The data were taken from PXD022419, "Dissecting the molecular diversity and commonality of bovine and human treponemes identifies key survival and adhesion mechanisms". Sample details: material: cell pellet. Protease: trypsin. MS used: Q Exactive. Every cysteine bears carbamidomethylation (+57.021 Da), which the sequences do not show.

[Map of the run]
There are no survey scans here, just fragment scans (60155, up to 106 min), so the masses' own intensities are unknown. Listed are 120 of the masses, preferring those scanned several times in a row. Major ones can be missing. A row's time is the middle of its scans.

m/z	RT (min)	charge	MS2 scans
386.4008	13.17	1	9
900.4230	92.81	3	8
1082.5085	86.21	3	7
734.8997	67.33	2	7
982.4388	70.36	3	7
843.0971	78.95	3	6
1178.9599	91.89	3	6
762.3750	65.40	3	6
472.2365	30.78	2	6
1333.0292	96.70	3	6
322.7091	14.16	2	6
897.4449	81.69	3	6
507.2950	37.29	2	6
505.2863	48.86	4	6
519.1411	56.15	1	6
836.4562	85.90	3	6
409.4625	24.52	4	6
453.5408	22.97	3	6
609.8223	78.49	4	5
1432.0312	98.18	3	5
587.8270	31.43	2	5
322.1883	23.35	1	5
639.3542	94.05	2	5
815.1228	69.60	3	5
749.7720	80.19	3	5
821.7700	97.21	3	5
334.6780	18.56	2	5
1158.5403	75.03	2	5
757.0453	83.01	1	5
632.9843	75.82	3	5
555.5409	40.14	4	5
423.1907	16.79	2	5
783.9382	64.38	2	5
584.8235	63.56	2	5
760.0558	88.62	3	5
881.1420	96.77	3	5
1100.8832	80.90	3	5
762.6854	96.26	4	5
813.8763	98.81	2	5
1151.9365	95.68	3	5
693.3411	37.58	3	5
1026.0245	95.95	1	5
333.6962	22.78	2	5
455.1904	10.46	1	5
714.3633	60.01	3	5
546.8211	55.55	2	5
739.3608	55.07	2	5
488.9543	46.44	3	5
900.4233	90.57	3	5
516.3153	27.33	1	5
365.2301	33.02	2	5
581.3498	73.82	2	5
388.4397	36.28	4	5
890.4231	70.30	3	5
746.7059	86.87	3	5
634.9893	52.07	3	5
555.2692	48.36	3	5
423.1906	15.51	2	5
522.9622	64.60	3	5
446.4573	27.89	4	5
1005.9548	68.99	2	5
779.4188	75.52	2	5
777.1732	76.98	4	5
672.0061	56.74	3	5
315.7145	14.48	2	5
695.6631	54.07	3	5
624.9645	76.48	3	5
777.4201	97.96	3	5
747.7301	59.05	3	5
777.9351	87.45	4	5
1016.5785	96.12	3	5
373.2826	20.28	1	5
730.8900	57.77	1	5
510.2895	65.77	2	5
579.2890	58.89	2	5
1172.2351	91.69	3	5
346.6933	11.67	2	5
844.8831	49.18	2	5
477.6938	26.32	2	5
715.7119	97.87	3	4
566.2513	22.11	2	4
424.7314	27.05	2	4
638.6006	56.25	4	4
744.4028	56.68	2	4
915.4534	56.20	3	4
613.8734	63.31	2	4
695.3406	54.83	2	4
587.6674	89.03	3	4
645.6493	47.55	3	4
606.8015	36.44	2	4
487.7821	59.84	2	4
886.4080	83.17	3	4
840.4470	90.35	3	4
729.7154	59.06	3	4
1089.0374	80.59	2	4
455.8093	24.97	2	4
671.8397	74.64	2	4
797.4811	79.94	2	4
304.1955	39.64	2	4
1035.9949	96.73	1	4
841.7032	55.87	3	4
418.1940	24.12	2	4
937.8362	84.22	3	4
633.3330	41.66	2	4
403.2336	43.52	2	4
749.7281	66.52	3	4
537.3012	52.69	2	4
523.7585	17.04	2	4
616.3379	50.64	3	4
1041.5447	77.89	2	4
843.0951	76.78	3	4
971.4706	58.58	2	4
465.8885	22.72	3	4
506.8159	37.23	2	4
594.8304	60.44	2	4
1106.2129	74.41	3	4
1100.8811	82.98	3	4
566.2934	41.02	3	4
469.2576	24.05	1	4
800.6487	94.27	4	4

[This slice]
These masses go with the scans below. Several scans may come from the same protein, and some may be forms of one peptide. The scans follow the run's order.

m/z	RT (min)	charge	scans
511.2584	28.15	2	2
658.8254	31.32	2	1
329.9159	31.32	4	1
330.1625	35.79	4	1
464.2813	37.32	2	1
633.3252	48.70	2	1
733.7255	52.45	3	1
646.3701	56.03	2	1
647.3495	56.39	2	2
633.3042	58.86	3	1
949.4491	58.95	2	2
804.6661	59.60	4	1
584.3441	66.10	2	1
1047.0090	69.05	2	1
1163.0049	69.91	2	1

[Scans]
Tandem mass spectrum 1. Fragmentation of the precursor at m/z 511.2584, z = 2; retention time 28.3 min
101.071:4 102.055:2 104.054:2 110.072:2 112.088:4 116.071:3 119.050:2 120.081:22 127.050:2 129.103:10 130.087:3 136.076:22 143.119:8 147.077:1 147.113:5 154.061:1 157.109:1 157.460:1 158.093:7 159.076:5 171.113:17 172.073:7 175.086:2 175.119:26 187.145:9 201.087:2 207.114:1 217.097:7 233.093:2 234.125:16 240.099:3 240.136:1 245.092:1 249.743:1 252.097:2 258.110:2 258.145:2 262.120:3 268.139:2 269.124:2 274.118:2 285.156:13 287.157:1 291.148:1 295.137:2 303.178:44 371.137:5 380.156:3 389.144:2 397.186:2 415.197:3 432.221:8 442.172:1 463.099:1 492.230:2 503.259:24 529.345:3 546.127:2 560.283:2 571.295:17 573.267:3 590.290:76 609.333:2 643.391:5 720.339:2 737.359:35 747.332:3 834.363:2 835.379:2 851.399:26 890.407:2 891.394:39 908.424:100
Marked peaks: {"175.119": "y1+", "303.178": "y2+", "503.259": "y4+", "737.359": "y6+", "851.399": "y7+", "908.424": "y8+", "171.113": "b2+", "285.156": "b3+", "432.221": "b4+", "590.290": "b6+", "157.109": "y1-H2O+", "158.093": "y1-NH3+", "720.339": "y6-NH3+", "890.407": "y8-H2O+", "891.394": "y8-NH3+", "415.197": "b4-NH3+", "573.267": "b6-NH3+", "143.119": "a2+", "159.076": "internal-SA", "172.073": "internal-GN", "201.087": "internal-AE", "234.125": "internal-NF-CO", "240.099": "internal-EQ-H2O", "258.110": "internal-EQ", "262.120": "internal-NF", "101.071": "immonium Q", "102.055": "immonium E", "112.088": "immonium R-NH3", "120.081": "immonium F"}
Proposed peptide: IGNFSAEQR
Match confidence: 99%
Next best: none
From: Flagellar filament outer layer protein FlaA (FUT82_03555, A0A0B7GZY4, Treponema phagedenis)

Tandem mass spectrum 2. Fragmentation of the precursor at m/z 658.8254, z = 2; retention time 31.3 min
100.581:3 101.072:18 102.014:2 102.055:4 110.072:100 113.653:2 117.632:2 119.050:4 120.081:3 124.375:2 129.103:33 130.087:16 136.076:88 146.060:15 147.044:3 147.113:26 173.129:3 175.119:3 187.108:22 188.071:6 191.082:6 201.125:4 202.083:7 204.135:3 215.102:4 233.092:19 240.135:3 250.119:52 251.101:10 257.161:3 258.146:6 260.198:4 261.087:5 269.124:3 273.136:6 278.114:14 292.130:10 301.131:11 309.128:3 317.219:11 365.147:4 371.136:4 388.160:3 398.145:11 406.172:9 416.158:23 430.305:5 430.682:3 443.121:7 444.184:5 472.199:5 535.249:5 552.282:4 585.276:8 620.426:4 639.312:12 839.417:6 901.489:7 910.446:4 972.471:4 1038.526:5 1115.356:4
Marked peaks: {"147.113": "y1+", "260.198": "y2+", "317.219": "y3+", "430.305": "y4+", "901.489": "y8+", "416.158": "b3+", "129.103": "y1-H2O+", "130.087": "y1-NH3+", "261.087": "b2-H2O+", "398.145": "b3-H2O+", "251.101": "a2+", "388.160": "a3+", "273.136": "internal-YH-CO", "301.131": "internal-YH", "472.199": "internal-HYGN", "110.072": "immonium H", "136.076": "immonium Y"}
Proposed peptide: DYHYGNHLGLK
Match confidence: 99%
Next best: none
From: Flagellar filament outer layer protein FlaA (FUT82_03555, A0A0B7GZY4, Treponema phagedenis)
Likely co-fragmented peptide: NYQASISNYQK (2+, m/z 658.32): b2+ 278.114, b3+ 406.172, y4+ 552.282, y5+ 639.312, y9+ 1038.526

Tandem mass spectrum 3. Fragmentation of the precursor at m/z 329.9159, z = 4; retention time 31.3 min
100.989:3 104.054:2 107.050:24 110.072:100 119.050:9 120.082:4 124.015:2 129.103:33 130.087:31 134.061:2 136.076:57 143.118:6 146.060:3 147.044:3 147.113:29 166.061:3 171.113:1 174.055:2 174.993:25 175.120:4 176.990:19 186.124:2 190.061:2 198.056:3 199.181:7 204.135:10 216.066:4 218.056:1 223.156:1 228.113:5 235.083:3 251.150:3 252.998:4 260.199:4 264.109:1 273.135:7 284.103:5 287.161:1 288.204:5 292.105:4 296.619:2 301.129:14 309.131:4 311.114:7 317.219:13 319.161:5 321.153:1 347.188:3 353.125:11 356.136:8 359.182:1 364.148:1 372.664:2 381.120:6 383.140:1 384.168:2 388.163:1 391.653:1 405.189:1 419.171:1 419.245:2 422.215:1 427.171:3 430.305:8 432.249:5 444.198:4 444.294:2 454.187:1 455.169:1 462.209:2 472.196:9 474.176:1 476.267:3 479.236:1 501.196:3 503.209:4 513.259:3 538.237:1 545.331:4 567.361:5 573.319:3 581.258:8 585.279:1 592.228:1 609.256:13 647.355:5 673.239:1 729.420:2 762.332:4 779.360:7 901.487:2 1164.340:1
The same neutral mass as scan 2, at another charge and at about the same time. Recurring here: scan 2's y1+, y2+, y3+, y4+ and y8+.
Marked peaks: {"147.113": "y1+", "260.199": "y2+", "317.219": "y3+", "430.305": "y4+", "567.361": "y5+", "901.487": "y8+", "129.103": "y1-H2O+", "130.087": "y1-NH3+", "388.163": "a3+", "309.131": "internal-GNH", "422.215": "internal-GNHL", "472.196": "internal-HYGN", "110.072": "immonium H", "136.076": "immonium Y"}
Proposed peptide: DYHYGNHLGLK
Match confidence: 99%
Next best: none
From: Flagellar filament outer layer protein FlaA (FUT82_03555, A0A0B7GZY4, Treponema phagedenis)

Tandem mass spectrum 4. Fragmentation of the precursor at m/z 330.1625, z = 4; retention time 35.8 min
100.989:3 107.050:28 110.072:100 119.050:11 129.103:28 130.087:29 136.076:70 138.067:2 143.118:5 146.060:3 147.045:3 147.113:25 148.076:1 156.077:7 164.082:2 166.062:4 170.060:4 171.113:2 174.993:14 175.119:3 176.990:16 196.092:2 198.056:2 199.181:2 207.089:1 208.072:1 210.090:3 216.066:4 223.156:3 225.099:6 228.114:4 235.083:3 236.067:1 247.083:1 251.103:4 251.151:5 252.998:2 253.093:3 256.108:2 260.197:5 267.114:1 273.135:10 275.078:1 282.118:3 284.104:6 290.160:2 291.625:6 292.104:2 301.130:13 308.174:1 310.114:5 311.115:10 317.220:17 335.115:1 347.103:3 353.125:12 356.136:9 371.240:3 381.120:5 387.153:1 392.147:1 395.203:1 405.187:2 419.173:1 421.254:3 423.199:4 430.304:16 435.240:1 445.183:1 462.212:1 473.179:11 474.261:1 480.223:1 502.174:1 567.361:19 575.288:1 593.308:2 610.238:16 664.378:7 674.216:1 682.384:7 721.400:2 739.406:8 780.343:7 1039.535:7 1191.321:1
Relative to scan 2, this peptide measures about 0.98 Da heavier. Recurring here: scan 2's y1+, y2+, y3+ and y4+.
Marked peaks: {"147.113": "y1+", "260.197": "y2+", "317.220": "y3+", "430.304": "y4+", "567.361": "y5+", "682.384": "y6+", "739.406": "y7+", "1039.535": "y9+", "129.103": "y1-H2O+", "130.087": "y1-NH3+", "251.103": "a2+", "143.118": "internal-LG-CO", "171.113": "internal-LG", "223.156": "internal-HL-CO", "225.099": "internal-N[Deamidated]H-CO", "251.151": "internal-HL", "253.093": "internal-N[Deamidated]H", "273.135": "internal-YH-CO", "301.130": "internal-YH", "308.174": "internal-HLG", "310.114": "internal-GN[Deamidated]H", "421.254": "internal-HLGL", "423.199": "internal-GN[Deamidated]HL", "473.179": "internal-HYGN[Deamidated]", "110.072": "immonium H", "136.076": "immonium Y"}
Proposed peptide: DYHYGN[Deamidated]HLGLK
Match confidence: 98%
Next best: none
From: Flagellar filament outer layer protein FlaA (FUT82_03555, A0A0B7GZY4, Treponema phagedenis)

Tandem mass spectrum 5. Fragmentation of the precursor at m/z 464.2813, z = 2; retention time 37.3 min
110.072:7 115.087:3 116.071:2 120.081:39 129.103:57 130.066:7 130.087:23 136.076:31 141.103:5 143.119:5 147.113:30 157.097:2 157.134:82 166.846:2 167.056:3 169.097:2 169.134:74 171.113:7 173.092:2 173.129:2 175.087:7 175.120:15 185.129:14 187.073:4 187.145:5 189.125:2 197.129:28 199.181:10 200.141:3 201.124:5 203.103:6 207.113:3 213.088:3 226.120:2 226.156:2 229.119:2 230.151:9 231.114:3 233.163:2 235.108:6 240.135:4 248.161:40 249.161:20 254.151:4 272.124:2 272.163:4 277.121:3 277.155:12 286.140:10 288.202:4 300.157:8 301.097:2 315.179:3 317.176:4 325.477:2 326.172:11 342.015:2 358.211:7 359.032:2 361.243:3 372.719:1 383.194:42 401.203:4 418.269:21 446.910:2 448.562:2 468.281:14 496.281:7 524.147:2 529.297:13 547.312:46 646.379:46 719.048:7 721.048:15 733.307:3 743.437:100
Marked peaks: {"147.113": "y1+", "248.161": "y2+", "361.243": "y3+", "418.269": "y4+", "547.312": "y5+", "646.379": "y6+", "743.437": "y7+", "185.129": "b2+", "129.103": "y1-H2O+", "130.087": "y1-NH3+", "230.151": "y2-H2O+", "201.124": "y4-NH3++", "529.297": "y5-H2O+", "315.179": "y6-NH3++", "157.134": "a2+", "143.119": "internal-GI-CO", "169.134": "internal-PV-CO", "171.113": "internal-GI", "187.073": "internal-EG", "197.129": "internal-PV", "229.119": "internal-VE", "254.151": "internal-GIT-H2O", "272.163": "internal-GIT", "286.140": "internal-VEG", "300.157": "internal-EGI", "326.172": "internal-PVE", "383.194": "internal-PVEG", "401.203": "internal-EGIT", "496.281": "internal-PVEGI"}
Proposed peptide: ALPVEGITK
Match confidence: 99%
Next best: none
From: Flagellar filament outer layer protein FlaA (FUT82_03555, A0A0B7GZY4, Treponema phagedenis)

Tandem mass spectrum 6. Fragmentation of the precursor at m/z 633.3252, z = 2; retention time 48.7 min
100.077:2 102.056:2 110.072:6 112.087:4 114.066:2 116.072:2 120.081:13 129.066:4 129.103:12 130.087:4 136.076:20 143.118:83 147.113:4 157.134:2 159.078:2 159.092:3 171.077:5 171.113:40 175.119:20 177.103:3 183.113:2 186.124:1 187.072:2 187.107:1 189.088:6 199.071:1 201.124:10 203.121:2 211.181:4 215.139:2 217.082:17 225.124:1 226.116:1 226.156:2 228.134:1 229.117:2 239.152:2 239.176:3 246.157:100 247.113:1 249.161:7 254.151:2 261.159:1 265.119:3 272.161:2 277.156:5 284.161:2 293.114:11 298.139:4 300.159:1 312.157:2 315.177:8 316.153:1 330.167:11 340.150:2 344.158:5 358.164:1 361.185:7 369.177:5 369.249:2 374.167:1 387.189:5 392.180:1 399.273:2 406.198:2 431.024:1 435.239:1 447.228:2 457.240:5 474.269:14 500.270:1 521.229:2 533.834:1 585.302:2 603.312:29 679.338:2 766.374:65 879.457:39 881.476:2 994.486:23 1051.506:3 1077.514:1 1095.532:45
Marked peaks: {"175.119": "y1+", "246.157": "y2+", "361.185": "y3+", "474.269": "y4+", "603.312": "y5+", "766.374": "y6+", "879.457": "y7+", "994.486": "y8+", "1095.532": "y9+", "171.113": "b2+", "272.161": "b3+", "387.189": "b4+", "500.270": "b5+", "344.158": "y3-NH3+", "457.240": "y4-NH3+", "585.302": "y5-H2O+", "1077.514": "y9-H2O+", "254.151": "b3-H2O+", "369.177": "b4-H2O+", "143.118": "a2+", "159.078": "internal-DA-CO", "183.113": "internal-VT-H2O", "187.072": "internal-DA", "189.088": "internal-TD-CO", "199.071": "internal-TD-H2O", "201.124": "internal-VT", "217.082": "internal-TD", "229.117": "internal-DL", "249.161": "internal-LY-CO", "265.119": "internal-YE-CO", "277.156": "internal-LY", "293.114": "internal-YE", "298.139": "internal-VTD-H2O", "300.159": "internal-IDA", "312.157": "internal-TDL-H2O", "316.153": "internal-VTD", "330.167": "internal-TDL", "340.150": "internal-EID-H2O", "358.164": "internal-EID", "392.180": "internal-DLY", "406.198": "internal-LYE", "521.229": "internal-DLYE", "102.056": "immonium E", "112.087": "immonium R-NH3", "136.076": "immonium Y"}
Proposed peptide: AVTDLYEIDAR
Match confidence: 99%
Next best: none
From: Flagellar filament outer layer protein FlaA (FUT82_03555, A0A0B7GZY4, Treponema phagedenis)

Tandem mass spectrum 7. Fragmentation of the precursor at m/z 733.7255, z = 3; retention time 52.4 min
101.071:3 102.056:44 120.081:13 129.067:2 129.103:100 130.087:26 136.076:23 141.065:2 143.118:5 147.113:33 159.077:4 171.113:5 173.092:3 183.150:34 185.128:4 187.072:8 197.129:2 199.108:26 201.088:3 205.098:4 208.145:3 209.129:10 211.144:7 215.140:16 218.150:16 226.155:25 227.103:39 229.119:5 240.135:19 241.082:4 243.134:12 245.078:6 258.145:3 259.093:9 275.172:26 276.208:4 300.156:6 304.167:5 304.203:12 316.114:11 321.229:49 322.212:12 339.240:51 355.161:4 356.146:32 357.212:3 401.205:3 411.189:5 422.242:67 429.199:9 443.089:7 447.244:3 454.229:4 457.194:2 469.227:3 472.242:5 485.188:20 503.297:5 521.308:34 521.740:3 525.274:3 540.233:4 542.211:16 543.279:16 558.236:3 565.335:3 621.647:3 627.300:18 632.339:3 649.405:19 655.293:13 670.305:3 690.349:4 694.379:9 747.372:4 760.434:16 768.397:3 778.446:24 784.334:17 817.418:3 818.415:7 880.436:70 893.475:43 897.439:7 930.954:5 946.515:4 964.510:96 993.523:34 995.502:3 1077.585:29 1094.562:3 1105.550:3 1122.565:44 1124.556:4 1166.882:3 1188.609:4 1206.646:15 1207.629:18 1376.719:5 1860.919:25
Marked peaks: {"147.113": "y1+", "218.150": "y2+", "275.172": "y3+", "422.242": "y4+", "521.308": "y5+", "649.405": "y6+", "778.446": "y7+", "893.475": "y8+", "447.244": "y8++", "964.510": "y9+", "1077.585": "y10+", "1206.646": "y11+", "1860.919": "y17+", "930.954": "y17++", "226.155": "b2+", "339.240": "b3+", "565.335": "b5+", "694.379": "b6+", "880.436": "b8+", "993.523": "b9+", "1122.565": "b10+", "129.103": "y1-H2O+", "130.087": "y1-NH3+", "258.145": "y3-NH3+", "760.434": "y7-H2O+", "946.515": "y9-H2O+", "208.145": "b2-H2O+", "209.129": "b2-NH3+", "321.229": "b3-H2O+", "322.212": "b3-NH3+", "1105.550": "b10-NH3+", "101.071": "internal-GA-CO", "129.067": "internal-GA", "143.118": "internal-GL-CO", "159.077": "internal-EG-CO", "171.113": "internal-GL", "183.150": "internal-PI-CO", "185.128": "internal-LA", "187.072": "internal-EG", "199.108": "internal-PE-CO", "205.098": "internal-FG", "211.144": "internal-PI", "215.140": "internal-LE-CO", "227.103": "internal-PE", "241.082": "internal-EE-H2O", "243.134": "internal-LE", "245.078": "internal-DE", "259.093": "internal-EE", "300.156": "internal-EGL", "304.167": "internal-VFG", "316.114": "internal-EEG", "356.146": "internal-PEE", "357.212": "internal-EKV", "429.199": "internal-EEGL", "469.227": "internal-IPEE", "472.242": "internal-DEKV", "485.188": "internal-PEEE", "542.211": "internal-PEEEG", "655.293": "internal-PEEEGL", "102.056": "immonium E", "120.081": "immonium F"}
Proposed peptide: KPIPEEEGLELADEKVFGAK
Match confidence: 99%
Next best: none
From: Flagellar filament outer layer protein FlaA (FUT82_03555, A0A0B7GZY4, Treponema phagedenis)

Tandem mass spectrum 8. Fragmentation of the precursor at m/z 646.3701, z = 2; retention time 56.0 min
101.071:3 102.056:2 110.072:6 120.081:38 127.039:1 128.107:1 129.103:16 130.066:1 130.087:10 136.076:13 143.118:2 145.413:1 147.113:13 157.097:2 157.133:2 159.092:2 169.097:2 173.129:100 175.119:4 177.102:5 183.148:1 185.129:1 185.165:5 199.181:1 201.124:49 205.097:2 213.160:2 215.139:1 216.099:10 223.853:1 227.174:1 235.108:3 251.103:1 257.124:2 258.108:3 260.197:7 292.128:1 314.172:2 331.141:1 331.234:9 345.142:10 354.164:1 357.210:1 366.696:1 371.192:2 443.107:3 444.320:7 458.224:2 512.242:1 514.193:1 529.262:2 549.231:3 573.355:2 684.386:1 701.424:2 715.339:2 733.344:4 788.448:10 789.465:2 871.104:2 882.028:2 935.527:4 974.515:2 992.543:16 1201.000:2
Marked peaks: {"147.113": "y1+", "260.197": "y2+", "331.234": "y3+", "444.320": "y4+", "573.355": "y5+", "701.424": "y6+", "788.448": "y7+", "935.527": "y8+", "992.543": "y9+", "201.124": "b2+", "357.210": "b4+", "129.103": "y1-H2O+", "130.087": "y1-NH3+", "684.386": "y6-NH3+", "974.515": "y9-H2O+", "173.129": "a2+", "157.097": "internal-VG", "157.133": "internal-IA-CO", "177.102": "internal-GF-CO", "185.129": "internal-IA", "185.165": "internal-LV-CO", "205.097": "internal-GF", "213.160": "internal-LV", "216.099": "internal-SQ", "235.108": "internal-FS", "258.108": "internal-QE", "292.128": "internal-GFS", "314.172": "internal-EIA", "345.142": "internal-SQE", "371.192": "internal-QEI", "458.224": "internal-SQEI", "101.071": "immonium Q", "102.056": "immonium E", "120.081": "immonium F"}
Proposed peptide: SLVGFSQEIAIK
Match confidence: 99%
Next best: none
From: Cell shape-determining protein MreC (mreC, A0A0B7GW27, Treponema phagedenis)

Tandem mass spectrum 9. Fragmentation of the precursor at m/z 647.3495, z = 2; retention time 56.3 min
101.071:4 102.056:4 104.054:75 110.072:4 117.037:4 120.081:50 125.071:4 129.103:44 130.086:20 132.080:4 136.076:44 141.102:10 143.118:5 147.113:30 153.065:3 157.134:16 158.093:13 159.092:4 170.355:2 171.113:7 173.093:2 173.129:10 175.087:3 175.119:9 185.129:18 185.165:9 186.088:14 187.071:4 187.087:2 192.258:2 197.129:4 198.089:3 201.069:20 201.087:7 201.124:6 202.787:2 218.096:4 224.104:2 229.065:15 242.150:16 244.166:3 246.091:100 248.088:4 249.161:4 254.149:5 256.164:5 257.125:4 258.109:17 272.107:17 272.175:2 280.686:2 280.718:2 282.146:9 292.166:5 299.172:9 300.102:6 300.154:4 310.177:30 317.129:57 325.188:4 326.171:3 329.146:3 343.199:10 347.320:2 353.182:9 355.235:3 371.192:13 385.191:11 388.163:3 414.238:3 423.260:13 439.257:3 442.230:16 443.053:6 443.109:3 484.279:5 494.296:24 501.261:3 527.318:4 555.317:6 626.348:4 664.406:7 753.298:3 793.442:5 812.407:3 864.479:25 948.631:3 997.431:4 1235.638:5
Marked peaks: {"147.113": "y1+", "310.177": "y2+", "423.260": "y3+", "494.296": "y4+", "664.406": "y6+", "793.442": "y7+", "864.479": "y8+", "246.091": "b2+", "317.129": "b3+", "129.103": "y1-H2O+", "130.086": "y1-NH3+", "292.166": "y2-H2O+", "229.065": "b2-NH3+", "300.102": "b3-NH3+", "218.096": "a2+", "143.118": "internal-GI-CO", "157.134": "internal-AL-CO", "158.093": "internal-NA-CO", "171.113": "internal-GI", "173.093": "internal-AE-CO", "185.129": "internal-AL", "186.088": "internal-NA", "187.071": "internal-EG", "201.087": "internal-AE", "242.150": "internal-GIA", "256.164": "internal-ALA", "258.109": "internal-AEG", "282.146": "internal-EGI-H2O", "299.172": "internal-NAL", "300.154": "internal-EGI", "355.235": "internal-GIAL", "371.192": "internal-LAEG", "102.056": "immonium E", "104.054": "immonium M", "136.076": "immonium Y"}
Proposed peptide: MNALAEGIALYK
Match confidence: 99%
Next best: none
From: Tetratricopeptide repeat protein (FUT82_11735, A0A0B7H187, Treponema phagedenis)

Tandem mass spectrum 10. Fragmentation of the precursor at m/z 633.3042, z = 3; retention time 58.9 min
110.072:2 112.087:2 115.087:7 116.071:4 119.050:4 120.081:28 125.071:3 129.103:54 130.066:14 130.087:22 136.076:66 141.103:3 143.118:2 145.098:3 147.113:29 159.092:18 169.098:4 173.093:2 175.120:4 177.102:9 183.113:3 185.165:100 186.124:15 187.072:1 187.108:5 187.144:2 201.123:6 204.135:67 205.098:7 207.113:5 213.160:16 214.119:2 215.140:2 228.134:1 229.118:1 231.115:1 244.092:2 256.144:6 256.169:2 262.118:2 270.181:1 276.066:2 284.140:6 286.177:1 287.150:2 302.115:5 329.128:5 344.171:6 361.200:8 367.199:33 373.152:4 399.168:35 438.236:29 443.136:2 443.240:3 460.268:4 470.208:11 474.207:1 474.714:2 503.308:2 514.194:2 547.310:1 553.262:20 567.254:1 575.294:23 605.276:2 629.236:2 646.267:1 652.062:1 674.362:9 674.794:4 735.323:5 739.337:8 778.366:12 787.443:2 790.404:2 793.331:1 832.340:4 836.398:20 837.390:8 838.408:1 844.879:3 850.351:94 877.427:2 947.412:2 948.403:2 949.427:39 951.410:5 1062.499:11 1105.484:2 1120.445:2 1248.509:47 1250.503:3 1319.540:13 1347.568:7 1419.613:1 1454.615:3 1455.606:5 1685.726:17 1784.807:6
Marked peaks: {"147.113": "y1+", "204.135": "y2+", "367.199": "y3+", "438.236": "y4+", "553.262": "y5+", "739.337": "y6+", "836.398": "y7+", "951.410": "y8+", "1685.726": "y14+", "1784.807": "y15+", "213.160": "b2+", "270.181": "b3+", "787.443": "b7+", "1062.499": "b9+", "129.103": "y1-H2O+", "130.087": "y1-NH3+", "186.124": "y2-H2O+", "187.108": "y2-NH3+", "185.165": "a2+", "177.102": "internal-GF-CO", "187.072": "internal-DA", "205.098": "internal-GF", "256.144": "internal-PW-CO", "276.066": "internal-DC", "284.140": "internal-PW", "302.115": "internal-WD", "361.200": "internal-GFR", "373.152": "internal-WDA", "399.168": "internal-DPW", "460.268": "internal-VGFR", "514.194": "internal-DPWD", "112.087": "immonium R-NH3", "120.081": "immonium F", "136.076": "immonium Y", "159.092": "immonium W"}
Proposed peptide: IVGFRVDCDPWDAYGK
Match confidence: 99%
Next best: none
From: Flagellar filament outer layer protein FlaA (FUT82_03555, A0A0B7GZY4, Treponema phagedenis)

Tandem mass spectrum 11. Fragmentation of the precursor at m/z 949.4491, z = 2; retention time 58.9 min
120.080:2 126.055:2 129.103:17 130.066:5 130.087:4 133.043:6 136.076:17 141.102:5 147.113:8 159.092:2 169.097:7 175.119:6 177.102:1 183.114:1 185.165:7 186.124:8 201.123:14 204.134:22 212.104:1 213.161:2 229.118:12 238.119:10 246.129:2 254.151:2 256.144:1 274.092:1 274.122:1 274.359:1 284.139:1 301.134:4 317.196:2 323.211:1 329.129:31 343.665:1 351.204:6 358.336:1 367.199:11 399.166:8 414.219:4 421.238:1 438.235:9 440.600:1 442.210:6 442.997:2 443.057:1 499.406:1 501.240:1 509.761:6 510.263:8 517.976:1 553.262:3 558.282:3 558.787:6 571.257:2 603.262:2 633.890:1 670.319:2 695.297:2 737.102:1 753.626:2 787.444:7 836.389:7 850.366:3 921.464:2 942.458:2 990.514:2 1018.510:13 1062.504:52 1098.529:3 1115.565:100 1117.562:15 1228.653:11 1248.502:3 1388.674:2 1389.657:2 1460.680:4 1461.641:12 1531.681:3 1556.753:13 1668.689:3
The same neutral mass as scan 10, in a different charge state and at about the same time. Shared peaks include scan 10's b7+, b9+, y1+, y2+, y3+, y4+, y5+ and y7+.
Marked peaks: {"147.113": "y1+", "204.134": "y2+", "367.199": "y3+", "438.235": "y4+", "553.262": "y5+", "836.389": "y7+", "213.161": "b2+", "787.444": "b7+", "1062.504": "b9+", "1460.680": "b12+", "1531.681": "b13+", "129.103": "y1-H2O+", "130.087": "y1-NH3+", "186.124": "y2-H2O+", "1668.689": "y14-NH3+", "185.165": "a2+", "399.166": "internal-DPW", "120.080": "immonium F", "133.043": "immonium C(cam)", "136.076": "immonium Y", "159.092": "immonium W"}
Proposed peptide: IVGFRVDCDPWDAYGK
Match confidence: 99%
Next best: none
From: Flagellar filament outer layer protein FlaA (FUT82_03555, A0A0B7GZY4, Treponema phagedenis)

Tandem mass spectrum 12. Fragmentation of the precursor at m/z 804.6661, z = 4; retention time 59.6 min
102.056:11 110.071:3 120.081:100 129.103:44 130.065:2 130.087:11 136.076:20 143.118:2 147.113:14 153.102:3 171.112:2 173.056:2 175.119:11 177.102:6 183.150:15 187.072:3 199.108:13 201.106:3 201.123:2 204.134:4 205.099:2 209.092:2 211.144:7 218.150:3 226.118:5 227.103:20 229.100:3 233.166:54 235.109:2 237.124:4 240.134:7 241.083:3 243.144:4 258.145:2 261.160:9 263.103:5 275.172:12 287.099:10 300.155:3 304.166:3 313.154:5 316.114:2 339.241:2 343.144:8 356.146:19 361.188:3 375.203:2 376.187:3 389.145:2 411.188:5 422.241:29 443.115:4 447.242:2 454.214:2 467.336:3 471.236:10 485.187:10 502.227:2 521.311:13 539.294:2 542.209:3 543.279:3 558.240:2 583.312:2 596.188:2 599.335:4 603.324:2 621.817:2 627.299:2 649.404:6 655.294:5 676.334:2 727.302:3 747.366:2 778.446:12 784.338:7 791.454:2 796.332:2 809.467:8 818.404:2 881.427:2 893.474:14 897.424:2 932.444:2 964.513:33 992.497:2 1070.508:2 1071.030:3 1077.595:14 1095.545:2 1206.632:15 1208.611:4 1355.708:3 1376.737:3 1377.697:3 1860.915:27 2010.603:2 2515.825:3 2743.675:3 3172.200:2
Compared with scan 7, the neutral mass is about 1016.48 Da heavier. The peaks in common include scan 7's y6+, y7+, y8+, y8++, y9+, y10+, y11+ and y17+. Shifted by that mass: that scan's b3+ to 1355.708 (b12+ here).
Marked peaks: {"147.113": "y1+", "218.150": "y2+", "275.172": "y3+", "422.241": "y4+", "521.311": "y5+", "649.404": "y6+", "778.446": "y7+", "893.474": "y8+", "447.242": "y8++", "964.513": "y9+", "1077.595": "y10+", "539.294": "y10++", "1206.632": "y11+", "1376.737": "y13+", "1860.915": "y17+", "261.160": "b2+", "376.187": "b3+", "621.817": "b11++", "1355.708": "b12+", "129.103": "y1-H2O+", "130.087": "y1-NH3+", "201.123": "y2-NH3+", "258.145": "y3-NH3+", "233.166": "a2+", "143.118": "internal-GL-CO", "171.112": "internal-GL", "173.056": "internal-DG", "177.102": "internal-FG-CO", "183.150": "internal-PI-CO", "187.072": "internal-EG", "199.108": "internal-PE-CO", "201.106": "internal-PM-CO", "205.099": "internal-FG", "209.092": "internal-PE-H2O", "211.144": "internal-PI", "227.103": "internal-PE", "229.100": "internal-PM", "235.109": "internal-FD-CO", "243.144": "internal-NK", "263.103": "internal-FD", "287.099": "internal-DGN", "300.155": "internal-EGL", "304.166": "internal-VFG", "316.114": "internal-EEG", "339.241": "internal-KPI", "343.144": "internal-NPM", "356.146": "internal-PEE", "375.203": "internal-VFGA", "467.336": "internal-KKPI", "471.236": "internal-PMNK", "485.187": "internal-PEEE", "542.209": "internal-PEEEG", "599.335": "internal-PMNKK", "655.294": "internal-PEEEGL", "102.056": "immonium E", "120.081": "immonium F"}
Proposed peptide: LFDGNPMNKKPIPEEEGLELADEKVFGAK
Match confidence: 99%
Next best: none
From: Flagellar filament outer layer protein FlaA (FUT82_03555, A0A0B7GZY4, Treponema phagedenis)

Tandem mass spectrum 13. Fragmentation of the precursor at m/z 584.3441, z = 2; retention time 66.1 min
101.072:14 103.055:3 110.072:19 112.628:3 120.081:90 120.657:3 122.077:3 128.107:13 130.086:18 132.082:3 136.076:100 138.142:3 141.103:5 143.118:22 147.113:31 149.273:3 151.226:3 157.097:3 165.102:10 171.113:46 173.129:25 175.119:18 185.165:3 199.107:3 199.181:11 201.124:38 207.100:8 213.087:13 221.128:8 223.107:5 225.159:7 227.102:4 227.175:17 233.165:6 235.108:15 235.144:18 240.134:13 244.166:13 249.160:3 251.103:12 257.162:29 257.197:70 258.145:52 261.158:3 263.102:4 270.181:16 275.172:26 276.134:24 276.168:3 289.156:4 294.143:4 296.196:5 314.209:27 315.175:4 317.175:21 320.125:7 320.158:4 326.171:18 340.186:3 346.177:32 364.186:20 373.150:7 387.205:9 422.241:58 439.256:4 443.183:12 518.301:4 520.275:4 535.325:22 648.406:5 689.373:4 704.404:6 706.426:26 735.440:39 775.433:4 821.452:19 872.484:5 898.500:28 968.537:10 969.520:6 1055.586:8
Marked peaks: {"147.113": "y1+", "275.172": "y2+", "422.241": "y3+", "535.325": "y4+", "648.406": "y5+", "735.440": "y6+", "898.500": "y7+", "171.113": "b2+", "270.181": "b3+", "520.275": "b5+", "130.086": "y1-NH3+", "257.162": "y2-H2O+", "258.145": "y2-NH3+", "518.301": "y4-NH3+", "143.118": "a2+", "157.097": "internal-GV", "173.129": "internal-SL-CO", "199.181": "internal-LL-CO", "201.124": "internal-SL", "223.107": "internal-YS-CO", "227.175": "internal-LL", "233.165": "internal-LF-CO", "251.103": "internal-YS", "261.158": "internal-LF", "276.134": "internal-FQ", "296.196": "internal-SLL-H2O", "314.209": "internal-SLL", "320.158": "internal-GVY", "346.177": "internal-YSL-H2O", "364.186": "internal-YSL", "101.072": "immonium Q", "120.081": "immonium F", "136.076": "immonium Y"}
Proposed peptide: LGVYSLLFQK
Match confidence: 99%
Next best: none
From: Transcription antitermination protein NusB (nusB, A0A0B7GU81, Treponema phagedenis)

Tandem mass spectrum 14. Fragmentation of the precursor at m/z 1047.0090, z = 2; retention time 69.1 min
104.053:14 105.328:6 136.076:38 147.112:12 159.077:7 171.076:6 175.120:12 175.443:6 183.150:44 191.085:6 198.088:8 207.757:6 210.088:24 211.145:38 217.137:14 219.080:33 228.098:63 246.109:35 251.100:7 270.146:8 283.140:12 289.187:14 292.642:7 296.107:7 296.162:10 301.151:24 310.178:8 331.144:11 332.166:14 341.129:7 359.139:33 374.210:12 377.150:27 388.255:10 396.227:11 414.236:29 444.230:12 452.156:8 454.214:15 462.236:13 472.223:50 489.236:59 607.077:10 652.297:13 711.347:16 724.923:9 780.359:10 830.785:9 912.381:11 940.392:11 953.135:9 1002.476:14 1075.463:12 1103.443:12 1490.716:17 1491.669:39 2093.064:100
Marked peaks: {"147.112": "y1+", "289.187": "y3+", "388.255": "y4+", "711.347": "y6+", "1002.476": "y8+", "1490.716": "y12+", "159.077": "b2+", "246.109": "b3+", "377.150": "b4+", "228.098": "b3-H2O+", "359.139": "b4-H2O+", "472.223": "b5-H2O+", "332.166": "internal-SMI", "374.210": "internal-PLY", "489.236": "internal-PLYD", "652.297": "internal-PLYDY", "780.359": "internal-PLYDYQ", "104.053": "immonium M", "136.076": "immonium Y"}
Proposed peptide: GTSMIIPLYDYQCYVAAK
Match confidence: 99%
Next best: none
From: Cell shape-determining protein MreC (mreC, A0A0B7GW27, Treponema phagedenis)

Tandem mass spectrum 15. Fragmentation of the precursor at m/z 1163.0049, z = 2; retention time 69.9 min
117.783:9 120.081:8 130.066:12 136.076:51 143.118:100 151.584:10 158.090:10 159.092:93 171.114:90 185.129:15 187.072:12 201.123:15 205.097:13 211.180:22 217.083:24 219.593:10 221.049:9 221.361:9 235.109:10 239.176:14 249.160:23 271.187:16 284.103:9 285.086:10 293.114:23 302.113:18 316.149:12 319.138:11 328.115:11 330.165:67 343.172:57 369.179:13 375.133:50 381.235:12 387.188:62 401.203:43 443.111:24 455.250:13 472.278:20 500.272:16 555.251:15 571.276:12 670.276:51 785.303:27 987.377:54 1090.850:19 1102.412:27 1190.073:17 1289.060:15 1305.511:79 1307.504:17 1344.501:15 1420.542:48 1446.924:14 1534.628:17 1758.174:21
Compared with scan 6, this peptide measures about 1059.36 Da heavier. Shared peaks include scan 6's b2+, b4+ and b5+. Moved by the same mass: that scan's y2+ to 1305.511 (y11+ here), y3+ to 1420.542 (y12+ here).
Marked peaks: {"205.097": "y1+", "319.138": "y2+", "1305.511": "y11+", "1420.542": "y12+", "171.114": "b2+", "387.188": "b4+", "500.272": "b5+", "302.113": "y2-NH3+", "369.179": "b4-H2O+", "143.118": "a2+", "472.278": "a5+", "316.149": "internal-VTD", "328.115": "internal-DPD", "330.165": "internal-TDL", "343.172": "internal-DAR", "136.076": "immonium Y", "159.092": "immonium W"}
Proposed peptide: AVTDLYEIDARDPDDMADNW
Match confidence: 90%
Next best: none
From: Flagellar filament outer layer protein FlaA (FUT82_03555, A0A0B7GZY4, Treponema phagedenis)

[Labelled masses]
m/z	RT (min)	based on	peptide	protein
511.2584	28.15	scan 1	IGNFSAEQR	Flagellar filament outer layer protein FlaA (A0A0B7GZY4)
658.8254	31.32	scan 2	DYHYGNHLGLK	Flagellar filament outer layer protein FlaA (A0A0B7GZY4)
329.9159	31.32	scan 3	DYHYGNHLGLK	Flagellar filament outer layer protein FlaA (A0A0B7GZY4)
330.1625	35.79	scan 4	DYHYGN[Deamidated]HLGLK	Flagellar filament outer layer protein FlaA (A0A0B7GZY4)
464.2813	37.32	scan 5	ALPVEGITK	Flagellar filament outer layer protein FlaA (A0A0B7GZY4)
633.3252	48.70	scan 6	AVTDLYEIDAR	Flagellar filament outer layer protein FlaA (A0A0B7GZY4)
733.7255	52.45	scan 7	KPIPEEEGLELADEKVFGAK	Flagellar filament outer layer protein FlaA (A0A0B7GZY4)
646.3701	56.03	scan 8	SLVGFSQEIAIK	mreC
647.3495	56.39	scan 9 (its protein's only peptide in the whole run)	MNALAEGIALYK	Tetratricopeptide repeat protein (A0A0B7H187) (rests on one peptide)
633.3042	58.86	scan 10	IVGFRVDCDPWDAYGK	Flagellar filament outer layer protein FlaA (A0A0B7GZY4)
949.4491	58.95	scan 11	IVGFRVDCDPWDAYGK	Flagellar filament outer layer protein FlaA (A0A0B7GZY4)
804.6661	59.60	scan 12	LFDGNPMNKKPIPEEEGLELADEKVFGAK	Flagellar filament outer layer protein FlaA (A0A0B7GZY4)
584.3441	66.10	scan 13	LGVYSLLFQK	nusB
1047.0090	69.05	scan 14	GTSMIIPLYDYQCYVAAK	mreC
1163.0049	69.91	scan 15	AVTDLYEIDARDPDDMADNW	Flagellar filament outer layer protein FlaA (A0A0B7GZY4)

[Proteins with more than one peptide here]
- Scans 1, 2, 3, 4, 5, 6, 7, 10, 11, 12 and 15: 8 peptides of Flagellar filament outer layer protein FlaA (FUT82_03555, A0A0B7GZY4, Treponema phagedenis). These scans cover residues 43-51, 81-109, 127-135, 196-222 and 232-251 of its 251 residues.
- Scans 8 and 14: 2 peptides of Cell shape-determining protein MreC (mreC, A0A0B7GW27, Treponema phagedenis). These scans cover residues 106-117 and 171-188 of its 286 residues.